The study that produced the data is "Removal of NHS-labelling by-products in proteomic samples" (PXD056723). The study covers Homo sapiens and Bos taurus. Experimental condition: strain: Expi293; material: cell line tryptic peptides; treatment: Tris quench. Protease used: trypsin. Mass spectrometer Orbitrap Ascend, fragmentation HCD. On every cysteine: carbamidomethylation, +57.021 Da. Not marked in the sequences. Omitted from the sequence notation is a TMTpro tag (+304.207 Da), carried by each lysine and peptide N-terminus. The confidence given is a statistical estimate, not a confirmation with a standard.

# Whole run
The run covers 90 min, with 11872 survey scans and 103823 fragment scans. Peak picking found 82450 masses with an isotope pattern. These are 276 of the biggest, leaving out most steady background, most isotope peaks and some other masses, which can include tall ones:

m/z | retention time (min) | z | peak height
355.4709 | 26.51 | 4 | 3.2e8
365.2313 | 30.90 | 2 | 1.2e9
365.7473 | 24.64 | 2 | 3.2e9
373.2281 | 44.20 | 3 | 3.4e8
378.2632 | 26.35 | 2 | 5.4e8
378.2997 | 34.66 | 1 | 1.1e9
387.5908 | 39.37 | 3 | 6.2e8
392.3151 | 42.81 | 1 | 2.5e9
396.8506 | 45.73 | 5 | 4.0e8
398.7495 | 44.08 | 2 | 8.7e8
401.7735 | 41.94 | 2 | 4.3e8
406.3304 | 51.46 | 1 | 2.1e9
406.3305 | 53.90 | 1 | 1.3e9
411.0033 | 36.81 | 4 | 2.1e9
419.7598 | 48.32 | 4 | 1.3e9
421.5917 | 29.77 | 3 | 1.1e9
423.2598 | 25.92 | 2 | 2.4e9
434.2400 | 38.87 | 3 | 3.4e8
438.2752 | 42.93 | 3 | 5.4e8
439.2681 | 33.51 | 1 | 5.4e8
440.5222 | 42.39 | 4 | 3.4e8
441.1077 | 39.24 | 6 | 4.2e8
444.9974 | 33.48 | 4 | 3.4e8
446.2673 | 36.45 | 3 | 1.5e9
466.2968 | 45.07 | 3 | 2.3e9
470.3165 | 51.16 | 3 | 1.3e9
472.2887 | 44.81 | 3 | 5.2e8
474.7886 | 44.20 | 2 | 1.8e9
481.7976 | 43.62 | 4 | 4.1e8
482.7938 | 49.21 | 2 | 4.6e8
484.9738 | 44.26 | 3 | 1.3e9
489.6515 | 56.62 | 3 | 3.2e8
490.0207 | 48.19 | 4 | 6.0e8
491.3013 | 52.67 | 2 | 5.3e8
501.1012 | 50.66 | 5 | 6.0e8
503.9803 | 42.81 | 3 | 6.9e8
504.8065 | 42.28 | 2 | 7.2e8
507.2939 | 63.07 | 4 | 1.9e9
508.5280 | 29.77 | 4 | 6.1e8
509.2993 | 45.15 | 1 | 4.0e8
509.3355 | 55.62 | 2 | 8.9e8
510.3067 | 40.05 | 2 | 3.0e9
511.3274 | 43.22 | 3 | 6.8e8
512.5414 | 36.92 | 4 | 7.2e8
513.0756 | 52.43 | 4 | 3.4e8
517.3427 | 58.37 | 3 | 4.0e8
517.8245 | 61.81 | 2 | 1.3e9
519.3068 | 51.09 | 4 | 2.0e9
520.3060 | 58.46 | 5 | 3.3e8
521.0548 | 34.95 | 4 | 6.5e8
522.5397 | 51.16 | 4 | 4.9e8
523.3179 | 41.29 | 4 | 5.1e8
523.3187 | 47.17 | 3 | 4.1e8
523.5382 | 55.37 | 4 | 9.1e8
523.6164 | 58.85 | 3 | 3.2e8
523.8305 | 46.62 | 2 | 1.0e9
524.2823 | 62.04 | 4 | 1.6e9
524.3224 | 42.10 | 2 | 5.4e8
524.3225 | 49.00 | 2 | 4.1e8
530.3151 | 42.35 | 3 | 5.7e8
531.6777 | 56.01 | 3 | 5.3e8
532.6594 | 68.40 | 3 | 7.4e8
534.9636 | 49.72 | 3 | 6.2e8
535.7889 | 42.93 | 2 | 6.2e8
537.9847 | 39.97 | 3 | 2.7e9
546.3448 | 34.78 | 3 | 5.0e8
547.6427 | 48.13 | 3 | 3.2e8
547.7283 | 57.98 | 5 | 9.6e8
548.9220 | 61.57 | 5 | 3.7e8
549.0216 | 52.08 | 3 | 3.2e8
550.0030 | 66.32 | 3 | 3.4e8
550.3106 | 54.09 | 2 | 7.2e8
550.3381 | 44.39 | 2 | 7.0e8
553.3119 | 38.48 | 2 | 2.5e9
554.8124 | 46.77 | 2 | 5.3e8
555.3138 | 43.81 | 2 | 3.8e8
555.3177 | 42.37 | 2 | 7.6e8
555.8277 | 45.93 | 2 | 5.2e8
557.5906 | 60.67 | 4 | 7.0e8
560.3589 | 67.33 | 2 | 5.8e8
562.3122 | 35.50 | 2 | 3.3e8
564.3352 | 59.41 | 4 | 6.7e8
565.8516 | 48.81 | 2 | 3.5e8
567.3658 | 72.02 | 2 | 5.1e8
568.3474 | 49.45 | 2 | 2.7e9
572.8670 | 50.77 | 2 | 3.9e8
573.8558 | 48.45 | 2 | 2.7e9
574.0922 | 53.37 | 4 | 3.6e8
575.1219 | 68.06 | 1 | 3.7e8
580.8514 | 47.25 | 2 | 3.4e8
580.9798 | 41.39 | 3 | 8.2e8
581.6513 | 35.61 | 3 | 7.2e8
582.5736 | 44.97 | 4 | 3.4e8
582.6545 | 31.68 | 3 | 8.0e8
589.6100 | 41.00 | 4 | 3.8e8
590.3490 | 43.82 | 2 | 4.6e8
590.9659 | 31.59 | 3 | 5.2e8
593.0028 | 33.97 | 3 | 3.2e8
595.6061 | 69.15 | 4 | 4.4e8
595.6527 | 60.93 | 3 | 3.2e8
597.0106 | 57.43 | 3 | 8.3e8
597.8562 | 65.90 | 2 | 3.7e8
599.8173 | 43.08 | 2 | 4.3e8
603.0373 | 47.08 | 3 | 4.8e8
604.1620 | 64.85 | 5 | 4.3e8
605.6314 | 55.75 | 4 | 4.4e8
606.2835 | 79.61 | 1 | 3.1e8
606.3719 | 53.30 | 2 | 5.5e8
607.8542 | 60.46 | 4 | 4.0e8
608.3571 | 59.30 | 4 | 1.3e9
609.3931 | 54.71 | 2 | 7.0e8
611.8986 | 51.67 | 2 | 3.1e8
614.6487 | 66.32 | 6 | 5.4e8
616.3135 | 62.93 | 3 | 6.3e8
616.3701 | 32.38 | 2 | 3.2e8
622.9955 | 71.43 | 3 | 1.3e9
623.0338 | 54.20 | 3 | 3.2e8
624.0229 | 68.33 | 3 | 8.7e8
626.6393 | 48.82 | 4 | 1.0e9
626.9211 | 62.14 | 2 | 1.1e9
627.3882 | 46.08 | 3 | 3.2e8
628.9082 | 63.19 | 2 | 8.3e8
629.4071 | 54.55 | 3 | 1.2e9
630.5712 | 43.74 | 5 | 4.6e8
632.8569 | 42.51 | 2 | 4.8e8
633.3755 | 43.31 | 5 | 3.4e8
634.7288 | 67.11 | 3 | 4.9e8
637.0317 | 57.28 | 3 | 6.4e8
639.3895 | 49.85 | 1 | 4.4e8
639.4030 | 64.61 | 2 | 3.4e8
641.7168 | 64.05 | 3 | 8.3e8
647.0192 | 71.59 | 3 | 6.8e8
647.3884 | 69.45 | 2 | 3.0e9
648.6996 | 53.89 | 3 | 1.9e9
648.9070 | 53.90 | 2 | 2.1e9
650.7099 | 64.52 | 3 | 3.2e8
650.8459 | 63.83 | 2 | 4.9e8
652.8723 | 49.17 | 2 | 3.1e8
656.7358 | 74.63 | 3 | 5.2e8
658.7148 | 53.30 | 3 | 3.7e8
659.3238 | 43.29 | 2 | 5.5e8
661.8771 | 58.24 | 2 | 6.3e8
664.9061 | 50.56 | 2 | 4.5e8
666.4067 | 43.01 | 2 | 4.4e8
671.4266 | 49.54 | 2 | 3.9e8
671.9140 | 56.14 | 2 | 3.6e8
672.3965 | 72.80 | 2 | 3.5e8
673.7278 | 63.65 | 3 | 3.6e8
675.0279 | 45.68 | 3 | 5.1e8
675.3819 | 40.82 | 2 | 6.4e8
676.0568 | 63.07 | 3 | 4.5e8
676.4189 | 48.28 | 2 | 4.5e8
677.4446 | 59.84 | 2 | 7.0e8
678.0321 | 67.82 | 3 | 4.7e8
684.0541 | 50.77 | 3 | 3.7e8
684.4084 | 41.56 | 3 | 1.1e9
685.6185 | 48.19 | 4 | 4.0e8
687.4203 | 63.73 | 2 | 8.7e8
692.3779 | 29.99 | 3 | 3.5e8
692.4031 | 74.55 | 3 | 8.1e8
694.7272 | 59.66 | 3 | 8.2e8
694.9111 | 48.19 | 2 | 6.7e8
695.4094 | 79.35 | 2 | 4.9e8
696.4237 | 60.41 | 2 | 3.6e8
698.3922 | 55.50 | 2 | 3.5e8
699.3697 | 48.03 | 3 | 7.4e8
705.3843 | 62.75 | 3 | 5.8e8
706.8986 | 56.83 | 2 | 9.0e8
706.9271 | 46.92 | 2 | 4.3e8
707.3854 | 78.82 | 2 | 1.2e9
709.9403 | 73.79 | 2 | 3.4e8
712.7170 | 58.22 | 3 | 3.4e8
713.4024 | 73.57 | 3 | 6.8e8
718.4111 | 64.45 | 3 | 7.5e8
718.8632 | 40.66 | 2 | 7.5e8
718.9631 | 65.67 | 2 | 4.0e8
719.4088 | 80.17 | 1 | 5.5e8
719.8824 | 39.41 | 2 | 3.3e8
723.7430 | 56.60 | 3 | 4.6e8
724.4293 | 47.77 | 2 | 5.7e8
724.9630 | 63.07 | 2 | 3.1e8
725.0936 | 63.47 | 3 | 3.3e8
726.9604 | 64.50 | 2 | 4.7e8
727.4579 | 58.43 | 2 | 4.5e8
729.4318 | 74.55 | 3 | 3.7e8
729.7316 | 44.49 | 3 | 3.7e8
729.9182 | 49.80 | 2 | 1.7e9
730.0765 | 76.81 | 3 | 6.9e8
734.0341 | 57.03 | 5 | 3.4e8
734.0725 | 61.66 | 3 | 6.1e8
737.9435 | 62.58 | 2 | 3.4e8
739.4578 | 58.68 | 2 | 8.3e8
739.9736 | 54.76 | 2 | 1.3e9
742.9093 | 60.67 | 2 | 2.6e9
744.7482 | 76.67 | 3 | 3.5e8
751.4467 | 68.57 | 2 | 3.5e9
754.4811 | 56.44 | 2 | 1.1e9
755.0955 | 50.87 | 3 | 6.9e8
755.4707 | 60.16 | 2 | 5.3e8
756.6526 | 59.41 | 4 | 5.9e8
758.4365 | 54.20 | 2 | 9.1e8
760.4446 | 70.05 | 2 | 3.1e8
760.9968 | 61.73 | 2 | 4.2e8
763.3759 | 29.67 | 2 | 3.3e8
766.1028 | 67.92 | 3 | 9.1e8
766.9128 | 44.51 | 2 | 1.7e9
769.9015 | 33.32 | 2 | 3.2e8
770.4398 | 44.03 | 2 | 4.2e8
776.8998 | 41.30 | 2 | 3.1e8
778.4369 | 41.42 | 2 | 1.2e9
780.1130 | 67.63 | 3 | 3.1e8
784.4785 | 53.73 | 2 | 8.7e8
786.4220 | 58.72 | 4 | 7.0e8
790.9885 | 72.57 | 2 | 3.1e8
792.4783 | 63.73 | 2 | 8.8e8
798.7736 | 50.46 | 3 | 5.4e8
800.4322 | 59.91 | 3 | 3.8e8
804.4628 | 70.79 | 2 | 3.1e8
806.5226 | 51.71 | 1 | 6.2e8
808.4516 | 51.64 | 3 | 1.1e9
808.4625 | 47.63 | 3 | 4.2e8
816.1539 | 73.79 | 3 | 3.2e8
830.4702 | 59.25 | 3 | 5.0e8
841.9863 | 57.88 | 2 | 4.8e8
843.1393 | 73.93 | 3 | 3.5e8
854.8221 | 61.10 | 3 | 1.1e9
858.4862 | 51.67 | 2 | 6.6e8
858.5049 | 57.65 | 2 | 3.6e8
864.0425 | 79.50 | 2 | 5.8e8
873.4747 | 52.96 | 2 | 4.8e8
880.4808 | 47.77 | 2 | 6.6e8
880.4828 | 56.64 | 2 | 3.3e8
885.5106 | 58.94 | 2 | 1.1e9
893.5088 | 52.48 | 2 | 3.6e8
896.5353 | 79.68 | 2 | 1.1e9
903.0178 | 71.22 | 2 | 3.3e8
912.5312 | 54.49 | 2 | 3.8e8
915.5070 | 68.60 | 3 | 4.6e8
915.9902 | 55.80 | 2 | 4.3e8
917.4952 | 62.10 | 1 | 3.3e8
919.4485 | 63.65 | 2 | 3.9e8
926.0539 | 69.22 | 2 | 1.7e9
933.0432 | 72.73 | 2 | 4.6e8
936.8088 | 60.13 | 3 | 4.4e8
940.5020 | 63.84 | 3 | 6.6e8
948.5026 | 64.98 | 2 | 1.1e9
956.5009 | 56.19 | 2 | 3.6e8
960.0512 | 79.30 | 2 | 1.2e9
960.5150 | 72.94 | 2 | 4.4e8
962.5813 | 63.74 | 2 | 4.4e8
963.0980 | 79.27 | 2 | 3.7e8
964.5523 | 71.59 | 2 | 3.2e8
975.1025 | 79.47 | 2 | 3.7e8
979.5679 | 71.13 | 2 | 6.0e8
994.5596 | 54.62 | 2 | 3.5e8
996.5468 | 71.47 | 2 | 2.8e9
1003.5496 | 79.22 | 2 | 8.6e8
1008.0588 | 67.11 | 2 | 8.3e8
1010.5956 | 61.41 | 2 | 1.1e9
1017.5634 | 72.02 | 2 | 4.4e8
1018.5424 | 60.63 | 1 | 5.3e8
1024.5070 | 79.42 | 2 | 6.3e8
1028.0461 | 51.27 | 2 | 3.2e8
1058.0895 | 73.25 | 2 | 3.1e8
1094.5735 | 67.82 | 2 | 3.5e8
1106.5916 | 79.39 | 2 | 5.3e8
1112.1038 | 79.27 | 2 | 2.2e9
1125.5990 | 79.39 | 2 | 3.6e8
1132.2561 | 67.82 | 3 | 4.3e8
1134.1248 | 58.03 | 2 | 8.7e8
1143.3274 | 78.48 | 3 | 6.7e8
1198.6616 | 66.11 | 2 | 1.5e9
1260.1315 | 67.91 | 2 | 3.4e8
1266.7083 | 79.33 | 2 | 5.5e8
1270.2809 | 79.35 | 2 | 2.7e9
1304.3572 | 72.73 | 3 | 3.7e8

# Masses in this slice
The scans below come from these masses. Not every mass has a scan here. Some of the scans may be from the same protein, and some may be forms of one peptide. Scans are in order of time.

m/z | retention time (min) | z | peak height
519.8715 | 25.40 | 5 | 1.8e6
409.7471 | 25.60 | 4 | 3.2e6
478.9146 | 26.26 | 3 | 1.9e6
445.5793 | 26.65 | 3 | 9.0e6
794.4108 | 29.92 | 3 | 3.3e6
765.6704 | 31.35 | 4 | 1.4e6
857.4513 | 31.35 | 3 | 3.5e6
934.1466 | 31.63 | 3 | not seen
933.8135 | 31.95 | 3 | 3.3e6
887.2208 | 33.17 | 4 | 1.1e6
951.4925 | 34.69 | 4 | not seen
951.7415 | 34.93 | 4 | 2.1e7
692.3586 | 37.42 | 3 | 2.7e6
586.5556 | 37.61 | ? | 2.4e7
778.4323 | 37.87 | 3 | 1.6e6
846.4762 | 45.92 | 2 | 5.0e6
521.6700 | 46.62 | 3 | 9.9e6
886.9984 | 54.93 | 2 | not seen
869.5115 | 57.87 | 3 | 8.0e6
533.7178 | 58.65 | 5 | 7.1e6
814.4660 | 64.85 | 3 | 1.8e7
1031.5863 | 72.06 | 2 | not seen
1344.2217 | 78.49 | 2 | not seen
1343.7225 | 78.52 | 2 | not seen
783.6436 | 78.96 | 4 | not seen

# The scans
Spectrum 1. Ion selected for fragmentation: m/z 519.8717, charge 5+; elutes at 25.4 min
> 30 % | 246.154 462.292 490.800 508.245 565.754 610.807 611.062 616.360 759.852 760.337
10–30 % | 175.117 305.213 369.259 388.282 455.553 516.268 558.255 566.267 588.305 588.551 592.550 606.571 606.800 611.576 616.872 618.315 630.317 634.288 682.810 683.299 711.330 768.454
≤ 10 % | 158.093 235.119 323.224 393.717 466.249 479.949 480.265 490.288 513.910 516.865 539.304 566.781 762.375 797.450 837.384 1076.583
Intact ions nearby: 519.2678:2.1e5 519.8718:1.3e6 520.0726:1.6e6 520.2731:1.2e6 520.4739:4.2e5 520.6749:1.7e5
Ion assignments: 175.117 y1 | 246.154 y2 | 630.317 y6 | 393.717 y7^2 | 508.245 y10^2 | 565.754 y11^2 | 634.288 y12^2 | 682.810 y13^2 | 455.553 y13^3 | 711.330 y14^2 | 759.852 y15^2 | 558.255 y17^3 | 369.259 b1^2 | 462.292 b3^2 | 490.800 b4^2 | 616.360 b7^2 | 158.093 y1-NH3 | 516.268 precursor-H2O^5 | 235.119 internal PH | 305.213 cleaved tag
Candidate peptides:
* KADGPPGPHDGGDRPSAEAR (almost certain, 99%)

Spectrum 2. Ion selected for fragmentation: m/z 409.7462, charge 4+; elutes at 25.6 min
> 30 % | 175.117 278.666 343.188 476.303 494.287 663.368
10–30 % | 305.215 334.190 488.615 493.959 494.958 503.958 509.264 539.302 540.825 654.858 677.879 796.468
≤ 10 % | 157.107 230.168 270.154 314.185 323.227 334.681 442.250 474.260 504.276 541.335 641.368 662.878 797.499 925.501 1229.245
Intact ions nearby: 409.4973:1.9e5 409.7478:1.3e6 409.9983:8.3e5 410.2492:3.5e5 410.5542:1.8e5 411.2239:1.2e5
Ion assignments: 175.117 y1 | 278.666 y4^2 | 343.188 y5^2 | 476.303 b3^2 | 540.825 b4^2 | 157.107 y1-H2O | 314.185 y2-NH3 | 442.250 y3-NH3 | 539.302 y4-NH3 | 270.154 y4-NH3^2
Candidate peptides:
* VKDEPQRR (more likely than not, 75%)

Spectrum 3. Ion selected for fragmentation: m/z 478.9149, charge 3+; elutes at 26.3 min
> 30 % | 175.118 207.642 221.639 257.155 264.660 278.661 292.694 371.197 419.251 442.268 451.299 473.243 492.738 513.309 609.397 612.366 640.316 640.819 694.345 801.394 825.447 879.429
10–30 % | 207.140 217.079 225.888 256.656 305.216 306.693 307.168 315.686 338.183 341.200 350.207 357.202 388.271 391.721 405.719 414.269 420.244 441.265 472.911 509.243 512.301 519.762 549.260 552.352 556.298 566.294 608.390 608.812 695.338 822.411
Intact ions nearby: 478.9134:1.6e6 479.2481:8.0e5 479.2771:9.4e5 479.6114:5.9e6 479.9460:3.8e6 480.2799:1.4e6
Ion assignments: 175.118 y1 | 338.183 y2 | 566.294 y4 | 694.345 y5 | 822.411 y6 | 879.429 y7 | 419.251 b2 | 278.661 b3^2 | 307.168 b4^2 | 371.197 b5^2 | 492.738 b7^2 | 549.260 y4-NH3 | 472.911 precursor-H2O^3 | 473.243 precursor-NH3^3 | 305.216 cleaved tag
Candidate peptides:
* GGHGQQDLYR (almost certain, 99%)

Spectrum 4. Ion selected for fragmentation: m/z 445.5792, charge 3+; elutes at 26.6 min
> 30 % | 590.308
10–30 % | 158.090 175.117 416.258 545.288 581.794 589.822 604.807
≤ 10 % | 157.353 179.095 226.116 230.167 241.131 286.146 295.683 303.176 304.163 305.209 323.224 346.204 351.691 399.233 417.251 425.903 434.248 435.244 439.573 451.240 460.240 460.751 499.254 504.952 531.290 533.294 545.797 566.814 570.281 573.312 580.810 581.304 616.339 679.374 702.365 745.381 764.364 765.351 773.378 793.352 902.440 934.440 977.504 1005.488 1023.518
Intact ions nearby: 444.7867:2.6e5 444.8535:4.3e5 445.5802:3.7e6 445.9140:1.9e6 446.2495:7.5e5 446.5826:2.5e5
Ion assignments: 175.117 y1 | 303.176 y3 | 416.258 y4 | 616.339 y6 | 745.381 y7 | 451.240 y8^2 | 434.248 b1 | 295.683 b2^2 | 460.240 b5^2 | 545.288 b7^2 | 580.810 b8^2 | 158.090 y1-NH3 | 286.146 y3-NH3 | 399.233 y4-NH3 | 702.365 b3-NH3 | 351.691 b3-NH3^2 | 902.440 b5-NH3 | 439.573 precursor-H2O^3
Candidate peptides:
* EREAELGAR (almost certain, 99%)

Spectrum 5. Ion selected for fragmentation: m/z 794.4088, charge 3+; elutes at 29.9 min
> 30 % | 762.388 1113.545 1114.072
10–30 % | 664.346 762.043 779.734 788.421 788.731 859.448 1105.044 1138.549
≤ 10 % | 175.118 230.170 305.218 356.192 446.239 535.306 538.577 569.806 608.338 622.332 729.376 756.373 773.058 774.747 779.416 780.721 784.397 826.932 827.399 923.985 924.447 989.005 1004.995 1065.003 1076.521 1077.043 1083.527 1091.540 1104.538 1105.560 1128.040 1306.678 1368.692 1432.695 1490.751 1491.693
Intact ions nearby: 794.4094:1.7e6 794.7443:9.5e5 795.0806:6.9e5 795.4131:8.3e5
Ion assignments: 175.118 y1 | 729.376 y7 | 569.806 y12^2 | 1306.678 y14 | 1490.751 y16 | 859.448 y18^2 | 923.985 y19^2 | 535.306 b2 | 664.346 b3 | 446.239 b5^2 | 622.332 b9^2 | 826.932 b14^2 | 356.192 y3-NH3 | 788.421 precursor-H2O^3 | 788.731 precursor-NH3^3
Candidate peptides:
* TEEARPSPAPGPGTPTGTPTR (highly likely, 90%)

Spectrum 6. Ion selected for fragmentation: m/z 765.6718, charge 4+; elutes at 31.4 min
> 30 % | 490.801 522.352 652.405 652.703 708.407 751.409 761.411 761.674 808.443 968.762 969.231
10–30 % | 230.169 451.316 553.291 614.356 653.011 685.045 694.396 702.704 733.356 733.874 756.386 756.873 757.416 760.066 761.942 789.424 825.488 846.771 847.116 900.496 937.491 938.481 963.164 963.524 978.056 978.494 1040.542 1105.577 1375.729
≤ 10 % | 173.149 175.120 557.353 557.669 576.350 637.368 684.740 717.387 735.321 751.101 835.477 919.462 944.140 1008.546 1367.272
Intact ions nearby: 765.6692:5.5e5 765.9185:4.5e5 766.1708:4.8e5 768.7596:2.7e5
Ion assignments: 451.316 y1 | 522.352 y2 | 637.368 y3 | 694.396 y4 | 808.443 y5 | 937.491 y6 | 1008.546 y7 | 1105.577 y8 | 553.291 y8^2 | 1040.542 y15^2 | 490.801 b4^2 | 576.350 b9^3 | 614.356 b10^3 | 978.056 b11^2 | 684.740 b12^3 | 708.407 b13^3 | 751.409 b14^3 | 789.424 b15^3 | 846.771 b17^3 | 919.462 y6-H2O | 761.411 precursor-NH3^4
Candidate peptides:
* GKADAGKEGNNPAENGDAK (almost certain, 99%)

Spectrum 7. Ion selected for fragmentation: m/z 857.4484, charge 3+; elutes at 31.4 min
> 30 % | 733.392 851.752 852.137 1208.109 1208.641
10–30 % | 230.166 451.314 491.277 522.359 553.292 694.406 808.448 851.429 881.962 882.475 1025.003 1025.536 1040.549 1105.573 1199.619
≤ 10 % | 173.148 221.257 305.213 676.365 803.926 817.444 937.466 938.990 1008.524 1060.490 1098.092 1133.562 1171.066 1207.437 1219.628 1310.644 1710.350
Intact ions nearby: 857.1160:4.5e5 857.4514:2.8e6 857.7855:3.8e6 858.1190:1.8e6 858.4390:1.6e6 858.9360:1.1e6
Compared with scan 6, this peptide measures about 489.33 Da lighter. Recurring here: that scan's y1, y2, y4, y5, y7, y8, y8^2 and y15^2. Shifted by that mass, divided by the ion's charge: that scan's b11^2 to 733.392 (b9^2 here).
Ion assignments: 451.314 y1 | 522.359 y2 | 694.406 y4 | 808.448 y5 | 1008.524 y7 | 1105.573 y8 | 553.292 y8^2 | 1219.628 y9 | 1040.549 y15^2 | 491.277 b2 | 676.365 b8^2 | 733.392 b9^2 | 817.444 b11^2 | 881.962 b12^2 | 938.990 b13^2 | 1025.003 b15^2 | 305.213 cleaved tag
Candidate peptides:
* ADAGKEGNNPAENGDAK (almost certain, 99%)

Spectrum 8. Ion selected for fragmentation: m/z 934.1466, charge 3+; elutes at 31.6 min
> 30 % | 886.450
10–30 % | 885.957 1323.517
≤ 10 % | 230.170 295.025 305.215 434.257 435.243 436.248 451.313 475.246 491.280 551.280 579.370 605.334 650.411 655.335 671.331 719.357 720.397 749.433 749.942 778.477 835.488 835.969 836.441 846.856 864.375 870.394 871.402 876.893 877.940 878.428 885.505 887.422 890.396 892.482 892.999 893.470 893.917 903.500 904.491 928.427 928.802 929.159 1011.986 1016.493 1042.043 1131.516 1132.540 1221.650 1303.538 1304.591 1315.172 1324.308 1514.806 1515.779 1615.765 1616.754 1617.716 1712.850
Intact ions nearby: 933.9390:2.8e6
Ion assignments: 451.313 y1 | 579.370 y2 | 650.411 y3 | 778.477 y4 | 749.433 y8^2 | 835.488 y10^2 | 892.999 y11^2 | 434.257 b1 | 491.280 b2 | 719.357 b4 | 1016.493 b7 | 1131.516 b8 | 1303.538 b10 | 1011.986 b14^2 | 305.215 cleaved tag
Candidate peptides:
* EGNNPAEN(deam)GDAKTDQAQK (highly likely, 85%)

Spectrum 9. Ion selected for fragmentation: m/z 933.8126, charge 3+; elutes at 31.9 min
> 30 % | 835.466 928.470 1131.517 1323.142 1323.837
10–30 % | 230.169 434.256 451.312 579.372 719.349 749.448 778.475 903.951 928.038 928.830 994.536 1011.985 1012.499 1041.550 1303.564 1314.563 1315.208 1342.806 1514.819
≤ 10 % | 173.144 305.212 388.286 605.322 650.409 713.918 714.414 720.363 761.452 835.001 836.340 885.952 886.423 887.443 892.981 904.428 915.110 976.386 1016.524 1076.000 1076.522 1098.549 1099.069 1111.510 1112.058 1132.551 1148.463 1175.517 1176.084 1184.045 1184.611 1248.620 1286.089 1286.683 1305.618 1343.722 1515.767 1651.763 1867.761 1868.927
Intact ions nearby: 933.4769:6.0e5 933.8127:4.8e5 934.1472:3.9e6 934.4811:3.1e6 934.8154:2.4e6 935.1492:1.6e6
Against scan 8, this peptide measures about 1.00 Da lighter. The peaks in common include that scan's b1, b4, y1, y2, y3, y4 and y8^2.
Ion assignments: 451.312 y1 | 579.372 y2 | 650.409 y3 | 778.475 y4 | 994.536 y6 | 713.918 y7^2 | 749.448 y8^2 | 835.466 y10^2 | 434.256 b1 | 605.322 b3 | 719.349 b4 | 887.443 b6 | 761.452 y4-NH3 | 305.212 cleaved tag | 714.414 y7^2 13C
Candidate peptides:
* EGNNPAENGDAKTDQAQK (highly likely, 90%)

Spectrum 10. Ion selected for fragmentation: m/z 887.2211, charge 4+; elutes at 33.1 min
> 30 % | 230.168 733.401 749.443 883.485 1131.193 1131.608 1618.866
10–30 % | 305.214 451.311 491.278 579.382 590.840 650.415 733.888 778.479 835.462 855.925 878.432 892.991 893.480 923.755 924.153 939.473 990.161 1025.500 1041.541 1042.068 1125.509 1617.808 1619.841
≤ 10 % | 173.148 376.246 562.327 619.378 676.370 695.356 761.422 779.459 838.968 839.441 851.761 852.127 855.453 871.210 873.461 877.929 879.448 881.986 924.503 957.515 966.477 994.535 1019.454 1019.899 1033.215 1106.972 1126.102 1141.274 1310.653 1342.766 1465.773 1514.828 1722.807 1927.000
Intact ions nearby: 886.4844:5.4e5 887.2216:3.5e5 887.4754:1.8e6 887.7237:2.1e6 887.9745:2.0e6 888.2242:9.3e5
Relative to scan 9, the neutral mass is about 746.44 Da heavier. The peaks in common include scan 9's y1, y2, y3, y4, y6, y8^2 and y10^2. Moved by the same mass: scan 9's b4 to 1465.773 (b9 here).
Ion assignments: 451.311 y1 | 579.382 y2 | 650.415 y3 | 778.479 y4 | 893.480 y5 | 994.535 y6 | 749.443 y8^2 | 835.462 y10^2 | 376.246 b1 | 491.278 b2 | 590.840 b6^2 | 676.370 b8^2 | 1465.773 b9 | 733.401 b9^2 | 883.485 y11-H2O^2 | 873.461 b12-NH3^2 | 305.214 cleaved tag
Candidate peptides:
* ADAGKEGNNPAENGDAKTDQAQK (almost certain, 99%)

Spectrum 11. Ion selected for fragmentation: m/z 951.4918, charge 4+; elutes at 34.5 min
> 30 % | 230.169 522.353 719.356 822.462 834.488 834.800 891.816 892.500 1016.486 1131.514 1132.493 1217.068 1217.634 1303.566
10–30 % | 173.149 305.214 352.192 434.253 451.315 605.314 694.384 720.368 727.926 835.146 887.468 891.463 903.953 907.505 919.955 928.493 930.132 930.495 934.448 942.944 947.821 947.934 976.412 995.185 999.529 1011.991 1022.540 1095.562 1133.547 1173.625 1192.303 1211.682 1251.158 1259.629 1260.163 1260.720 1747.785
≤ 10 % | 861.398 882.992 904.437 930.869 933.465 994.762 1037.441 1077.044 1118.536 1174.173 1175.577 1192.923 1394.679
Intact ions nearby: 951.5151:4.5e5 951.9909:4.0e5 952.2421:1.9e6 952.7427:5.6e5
Against scan 9, this peptide measures about 1003.52 Da heavier. Recurring here: scan 9's b1, b3, b4 and y1.
Ion assignments: 451.315 y1 | 522.353 y2 | 822.462 y6 | 1022.540 y8 | 727.926 y9^2 | 999.529 y14^2 | 891.816 y18^3 | 434.253 b1 | 605.314 b3 | 719.356 b4 | 1016.486 b7 | 882.992 y12-NH3^2
Candidate peptides:
* EGNNPAENGDAKTDQAQKAEGAGDAK (almost certain, 99%)

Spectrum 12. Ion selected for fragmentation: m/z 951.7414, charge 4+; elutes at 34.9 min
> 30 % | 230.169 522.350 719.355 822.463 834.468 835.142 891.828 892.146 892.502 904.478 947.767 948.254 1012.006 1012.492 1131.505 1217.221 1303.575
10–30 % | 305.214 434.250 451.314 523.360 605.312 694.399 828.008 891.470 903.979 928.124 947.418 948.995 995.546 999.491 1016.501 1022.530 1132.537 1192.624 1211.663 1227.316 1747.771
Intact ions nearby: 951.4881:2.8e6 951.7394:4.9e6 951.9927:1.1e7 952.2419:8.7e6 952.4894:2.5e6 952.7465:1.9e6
Compared with scan 11, this peptide measures about 1.00 Da heavier. Recurring here: that scan's b3, b4, b7, y1, y2, y6, y8 and y18^3.
Ion assignments: 451.314 y1 | 522.350 y2 | 694.399 y4 | 822.463 y6 | 1022.530 y8 | 948.995 y13^2 | 834.468 y16^3 | 891.828 y18^3 | 434.250 b1 | 605.312 b3 | 719.355 b4 | 1016.501 b7 | 1131.505 b8 | 1303.575 b10 | 1012.006 b14^2 | 928.124 b18^3
Candidate peptides:
* EGNNPAEN(deam)GDAKTDQAQKAEGAGDAK (more likely than not, 80%)

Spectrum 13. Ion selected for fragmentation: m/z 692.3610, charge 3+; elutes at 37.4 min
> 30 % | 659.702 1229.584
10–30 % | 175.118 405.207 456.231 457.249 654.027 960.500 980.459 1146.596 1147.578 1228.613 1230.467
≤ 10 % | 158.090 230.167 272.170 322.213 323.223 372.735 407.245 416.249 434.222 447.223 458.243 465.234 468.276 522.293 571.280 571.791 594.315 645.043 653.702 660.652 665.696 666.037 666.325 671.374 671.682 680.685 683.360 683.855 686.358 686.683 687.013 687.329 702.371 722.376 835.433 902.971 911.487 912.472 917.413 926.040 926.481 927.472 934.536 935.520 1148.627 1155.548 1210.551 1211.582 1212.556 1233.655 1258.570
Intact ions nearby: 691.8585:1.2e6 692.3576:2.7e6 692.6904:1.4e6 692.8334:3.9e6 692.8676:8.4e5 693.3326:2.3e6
Ion assignments: 571.280 y7^2 | 1228.613 y8 | 835.433 y12^2 | 934.536 b6 | 1233.655 b9 | 594.315 y2-NH3 | 1211.582 y8-NH3 | 686.358 precursor-H2O^3 | 686.683 precursor-NH3^3 | 687.013 precursor-NH3^3 13C
Candidate peptides:
* TPRSTSTTPACCK (less likely, 25%)

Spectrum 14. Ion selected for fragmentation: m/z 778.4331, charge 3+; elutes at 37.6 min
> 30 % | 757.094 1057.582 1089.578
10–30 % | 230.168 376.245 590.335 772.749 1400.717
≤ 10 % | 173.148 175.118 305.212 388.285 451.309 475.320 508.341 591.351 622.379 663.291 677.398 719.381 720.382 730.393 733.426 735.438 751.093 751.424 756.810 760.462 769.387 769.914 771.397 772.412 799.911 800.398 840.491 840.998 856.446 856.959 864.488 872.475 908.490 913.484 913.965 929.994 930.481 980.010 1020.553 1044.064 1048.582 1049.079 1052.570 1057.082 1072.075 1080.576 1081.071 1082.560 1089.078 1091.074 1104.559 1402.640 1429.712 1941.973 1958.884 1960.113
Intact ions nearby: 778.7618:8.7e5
Ion assignments: 451.309 y1 | 508.341 y2 | 622.379 y3 | 864.488 y5 | 872.475 y10^2 | 929.994 y11^2 | 376.245 b1 | 475.320 b2 | 590.335 b3 | 719.381 b4 | 799.911 b9^2 | 856.446 b10^2 | 913.484 b11^2 | 757.094 precursor-CH4SO^3 | 772.412 precursor-H2O^3 | 772.749 precursor-NH3^3 | 305.212 cleaved tag
Candidate peptides:
* AVDEM(ox)NGKELNGK (highly likely, 90%)

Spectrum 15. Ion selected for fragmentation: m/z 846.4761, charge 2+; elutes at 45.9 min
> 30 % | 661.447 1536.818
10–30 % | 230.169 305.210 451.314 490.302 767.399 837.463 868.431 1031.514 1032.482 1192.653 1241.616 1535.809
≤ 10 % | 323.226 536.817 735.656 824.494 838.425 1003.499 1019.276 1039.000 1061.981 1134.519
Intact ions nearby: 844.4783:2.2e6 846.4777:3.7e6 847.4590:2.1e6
Ion assignments: 451.314 y1 | 661.447 y3 | 490.302 b2 | 767.399 b4 | 1031.514 b6 | 837.463 precursor-H2O^2
Candidate peptides:
* GQYNTYPIK (more likely than not, 65%)

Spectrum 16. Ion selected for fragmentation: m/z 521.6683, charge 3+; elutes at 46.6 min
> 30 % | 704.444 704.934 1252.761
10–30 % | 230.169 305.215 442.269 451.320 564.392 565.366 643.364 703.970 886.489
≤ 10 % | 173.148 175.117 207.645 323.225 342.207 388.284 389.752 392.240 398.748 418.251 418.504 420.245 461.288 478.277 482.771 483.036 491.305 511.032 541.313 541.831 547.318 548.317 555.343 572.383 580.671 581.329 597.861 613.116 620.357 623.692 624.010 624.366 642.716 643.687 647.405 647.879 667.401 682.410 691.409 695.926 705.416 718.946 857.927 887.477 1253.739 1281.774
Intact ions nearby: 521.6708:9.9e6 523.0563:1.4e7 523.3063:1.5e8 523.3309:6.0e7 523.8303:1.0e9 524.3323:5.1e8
Ion assignments: nothing assigned
Candidate peptides: unidentified

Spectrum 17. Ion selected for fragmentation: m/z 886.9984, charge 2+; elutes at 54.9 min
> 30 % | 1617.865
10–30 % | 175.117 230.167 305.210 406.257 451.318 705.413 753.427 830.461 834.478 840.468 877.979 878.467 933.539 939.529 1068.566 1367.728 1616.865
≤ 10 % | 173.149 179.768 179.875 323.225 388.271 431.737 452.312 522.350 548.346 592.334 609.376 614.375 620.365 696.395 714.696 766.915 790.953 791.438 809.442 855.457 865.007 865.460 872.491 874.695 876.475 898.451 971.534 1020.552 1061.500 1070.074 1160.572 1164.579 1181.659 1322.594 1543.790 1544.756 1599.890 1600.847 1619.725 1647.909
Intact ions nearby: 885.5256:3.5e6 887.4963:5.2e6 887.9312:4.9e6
Ion assignments: 451.318 y1 | 522.350 y2 | 609.376 y3 | 753.427 y5 | 840.468 y6 | 939.529 y7 | 1068.566 y8 | 1181.659 y9 | 1367.728 y10 | 406.257 b1 | 592.334 b2 | 705.413 b3 | 834.478 b4 | 933.539 b5 | 1020.552 b6 | 877.979 precursor-H2O^2 | 878.467 precursor-NH3^2 | 305.210 cleaved tag
Candidate peptides:
* TWIEVSGSSAK (almost certain, 99%)

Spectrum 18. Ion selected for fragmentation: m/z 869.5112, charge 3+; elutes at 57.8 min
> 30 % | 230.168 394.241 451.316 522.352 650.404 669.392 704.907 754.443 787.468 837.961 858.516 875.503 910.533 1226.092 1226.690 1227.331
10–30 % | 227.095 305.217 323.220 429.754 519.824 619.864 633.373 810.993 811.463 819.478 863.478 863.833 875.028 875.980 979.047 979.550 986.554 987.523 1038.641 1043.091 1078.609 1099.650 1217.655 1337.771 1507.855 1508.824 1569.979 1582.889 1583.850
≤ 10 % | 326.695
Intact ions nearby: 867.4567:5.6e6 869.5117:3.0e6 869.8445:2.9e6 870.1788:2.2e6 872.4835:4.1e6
Ion assignments: 451.316 y1 | 522.352 y2 | 650.404 y3 | 787.468 y4 | 394.241 y4^2 | 858.516 y5 | 429.754 y5^2 | 986.554 y6 | 1099.650 y7 | 1038.641 b4 | 519.824 b4^2 | 619.864 b6^2 | 1337.771 b7 | 669.392 b7^2 | 704.907 b8^2 | 1507.855 b9 | 754.443 b9^2 | 810.993 b10^2 | 875.028 b11^2 | 910.533 b12^2 | 979.047 b13^2 | 1043.091 b14^2 | 1078.609 b15^2 | 633.373 y3-NH3 | 863.833 precursor-NH3^3 | 979.550 b13^2 13C
Candidate peptides:
* SKVDEAVAVLQAHQAK (almost certain, 99%)

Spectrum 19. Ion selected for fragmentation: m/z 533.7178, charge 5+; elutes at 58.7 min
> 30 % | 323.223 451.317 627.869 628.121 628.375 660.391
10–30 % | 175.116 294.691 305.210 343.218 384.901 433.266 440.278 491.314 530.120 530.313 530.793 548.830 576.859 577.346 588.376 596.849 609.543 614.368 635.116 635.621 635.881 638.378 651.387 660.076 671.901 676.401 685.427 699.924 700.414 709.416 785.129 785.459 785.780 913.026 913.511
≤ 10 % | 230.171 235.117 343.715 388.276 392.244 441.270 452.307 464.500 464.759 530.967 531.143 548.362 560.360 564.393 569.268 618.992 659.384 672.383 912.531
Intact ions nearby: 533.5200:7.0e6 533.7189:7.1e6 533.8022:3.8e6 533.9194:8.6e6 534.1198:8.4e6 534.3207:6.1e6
Ion assignments: nothing assigned
Candidate peptides: no peptide assigned

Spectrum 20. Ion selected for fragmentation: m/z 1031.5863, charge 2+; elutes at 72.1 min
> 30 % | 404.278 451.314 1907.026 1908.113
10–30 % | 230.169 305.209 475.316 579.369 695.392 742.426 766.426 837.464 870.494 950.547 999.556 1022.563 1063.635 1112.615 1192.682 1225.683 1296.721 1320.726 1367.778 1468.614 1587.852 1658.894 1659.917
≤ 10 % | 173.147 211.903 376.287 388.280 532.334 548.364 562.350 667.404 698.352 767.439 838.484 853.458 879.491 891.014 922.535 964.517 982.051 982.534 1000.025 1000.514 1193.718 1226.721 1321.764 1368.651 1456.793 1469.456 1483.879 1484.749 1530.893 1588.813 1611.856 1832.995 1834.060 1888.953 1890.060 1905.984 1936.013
Ion assignments: 451.314 y1 | 579.369 y2 | 742.426 y3 | 870.494 y4 | 1112.615 y6 | 1225.683 y7 | 1296.721 y8 | 1367.778 y9 | 1587.852 y11 | 1658.894 y12 | 404.278 b1 | 475.316 b2 | 532.334 b3 | 695.392 b4 | 766.426 b5 | 837.464 b6 | 950.547 b7 | 1063.635 b8 | 1192.682 b9 | 1320.726 b10 | 1611.856 b12 | 562.350 y2-NH3 | 853.458 y4-NH3 | 376.287 a1 | 667.404 a4 | 1022.563 precursor-H2O^2 | 305.209 cleaved tag
Candidate peptides:
* VAGYAALLEQYQK (almost certain, 99%)

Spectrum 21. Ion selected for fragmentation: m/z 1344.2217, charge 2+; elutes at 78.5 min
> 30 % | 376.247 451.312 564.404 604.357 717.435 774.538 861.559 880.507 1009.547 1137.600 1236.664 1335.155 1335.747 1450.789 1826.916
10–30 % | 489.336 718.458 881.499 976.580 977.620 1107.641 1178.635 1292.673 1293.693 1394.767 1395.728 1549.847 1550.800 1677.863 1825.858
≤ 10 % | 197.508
Ion assignments: 451.312 y1 | 564.404 y2 | 774.538 y4 | 861.559 y5 | 976.580 y6 | 1107.641 y7 | 1450.789 y11 | 1549.847 y12 | 376.247 b1 | 489.336 b2 | 604.357 b3 | 717.435 b4 | 880.507 b5 | 1009.547 b6 | 1137.600 b7 | 1236.664 b8 | 1293.693 b9 | 1394.767 b10 | 1825.858 b14
Candidate peptides:
* AIDIYEQVGTNAMDSPLLK via the M+1 peak (almost certain, 99%)

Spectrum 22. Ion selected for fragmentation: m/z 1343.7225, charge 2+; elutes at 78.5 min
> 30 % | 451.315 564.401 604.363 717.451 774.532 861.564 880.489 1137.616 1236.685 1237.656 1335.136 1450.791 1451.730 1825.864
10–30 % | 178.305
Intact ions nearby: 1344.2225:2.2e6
Ion assignments: 451.315 y1 | 564.401 y2 | 774.532 y4 | 861.564 y5 | 1450.791 y11 | 604.363 b3 | 717.451 b4 | 1137.616 b7 | 1236.685 b8 | 1825.864 b14
Candidate peptides:
* AIDIYEQVGTNAMDSPLLK (highly likely, 90%)

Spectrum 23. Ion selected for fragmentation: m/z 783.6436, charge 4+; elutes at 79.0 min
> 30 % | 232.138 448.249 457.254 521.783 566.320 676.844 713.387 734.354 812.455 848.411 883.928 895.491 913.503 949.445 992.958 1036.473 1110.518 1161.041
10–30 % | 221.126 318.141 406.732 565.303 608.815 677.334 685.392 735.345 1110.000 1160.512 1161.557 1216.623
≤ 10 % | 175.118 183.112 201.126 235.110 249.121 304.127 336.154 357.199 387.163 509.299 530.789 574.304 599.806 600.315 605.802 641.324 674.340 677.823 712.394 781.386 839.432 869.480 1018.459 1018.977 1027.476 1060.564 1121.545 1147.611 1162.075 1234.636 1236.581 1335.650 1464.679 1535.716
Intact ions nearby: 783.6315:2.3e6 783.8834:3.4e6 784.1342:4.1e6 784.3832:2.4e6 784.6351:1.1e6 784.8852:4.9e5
Ion assignments: 175.118 y1 | 232.138 y2 | 509.299 b2 | 566.320 b3 | 713.387 b4 | 812.455 b5 | 685.392 a4
Candidate peptides:
* GFGFVCFSSPEEATKAVTEMNGR via the M+2 peak (about even, 50%)
* GFGFVCFSSPEEATKAVTEMN(deam)GR via the M+1 peak (less likely, 35%)
The extra dalton could be deamidation or an isotope peak.

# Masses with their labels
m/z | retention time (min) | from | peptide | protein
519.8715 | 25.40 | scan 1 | KADGPPGPHDGGDRPSAEAR | TBC1D10B
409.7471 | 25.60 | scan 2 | VKDEPQRR (uncertain) | HMGN2 (or a close relative), if the peptide is right
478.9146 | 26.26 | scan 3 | GGHGQQDLYR | TBC1D10B
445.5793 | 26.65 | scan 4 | EREAELGAR | PABPC1 (or a close relative)
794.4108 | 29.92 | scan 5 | TEEARPSPAPGPGTPTGTPTR | TBC1D10B
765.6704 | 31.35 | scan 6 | GKADAGKEGNNPAENGDAK | HMGN2
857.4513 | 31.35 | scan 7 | ADAGKEGNNPAENGDAK | HMGN2
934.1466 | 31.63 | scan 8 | EGNNPAEN(deam)GDAKTDQAQK | HMGN2
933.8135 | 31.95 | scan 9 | EGNNPAENGDAKTDQAQK | HMGN2
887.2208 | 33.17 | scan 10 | ADAGKEGNNPAENGDAKTDQAQK | HMGN2
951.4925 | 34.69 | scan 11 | EGNNPAENGDAKTDQAQKAEGAGDAK | HMGN2
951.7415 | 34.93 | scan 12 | EGNNPAEN(deam)GDAKTDQAQKAEGAGDAK (uncertain) | HMGN2, if the peptide is right
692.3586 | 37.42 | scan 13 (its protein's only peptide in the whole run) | TPRSTSTTPACCK (only a guess) | KMT2E, if the peptide is right (rests on one peptide)
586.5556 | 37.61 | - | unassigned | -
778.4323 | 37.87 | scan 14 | AVDEM(ox)NGKELNGK | PABPC1 (or a close relative)
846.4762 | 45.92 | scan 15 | GQYNTYPIK (uncertain) | SEC61A1, if the peptide is right
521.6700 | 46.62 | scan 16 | unassigned | -
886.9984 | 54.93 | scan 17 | TWIEVSGSSAK | SEC61A1 (or a close relative)
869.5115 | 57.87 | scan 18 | SKVDEAVAVLQAHQAK | PABPC1 (or a close relative)
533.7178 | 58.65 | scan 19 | unassigned | -
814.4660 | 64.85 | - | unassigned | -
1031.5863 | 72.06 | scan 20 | VAGYAALLEQYQK | NAPA
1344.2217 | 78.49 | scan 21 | AIDIYEQVGTNAMDSPLLK via the M+1 peak | NAPA
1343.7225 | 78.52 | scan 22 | AIDIYEQVGTNAMDSPLLK | NAPA
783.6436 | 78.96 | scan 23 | GFGFVCFSSPEEATKAVTEMNGR via the M+2 peak (uncertain) | PABPC1 (or a close relative)

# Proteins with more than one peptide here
- Scans 1, 3 and 5: 3 peptides of TBC1 domain family member 10B (TBC1D10B, Q4KMP7). These scans cover residues 135-155, 421-430 and 784-803 of its 808 residues.
- Scans 4, 14, 18 and 23: 4 peptides of Polyadenylate-binding protein 1 (PABPC1, P11940). These scans cover residues 178-186, 247-259, 334-356 and 605-620 of its 636 residues. Each could also come from a close relative.
- Scans 6, 7, 8, 9, 10 and 11: 5 peptides of Non-histone chromosomal protein HMG-17 (HMGN2, P05204). These scans cover residues 58-90 of its 90 residues. Scans 2 and 12 may belong here too.
- Scans 20, 21 and 22: 2 peptides of Alpha-soluble NSF attachment protein (NAPA, P54920). These scans cover residues 168-199 of its 295 residues.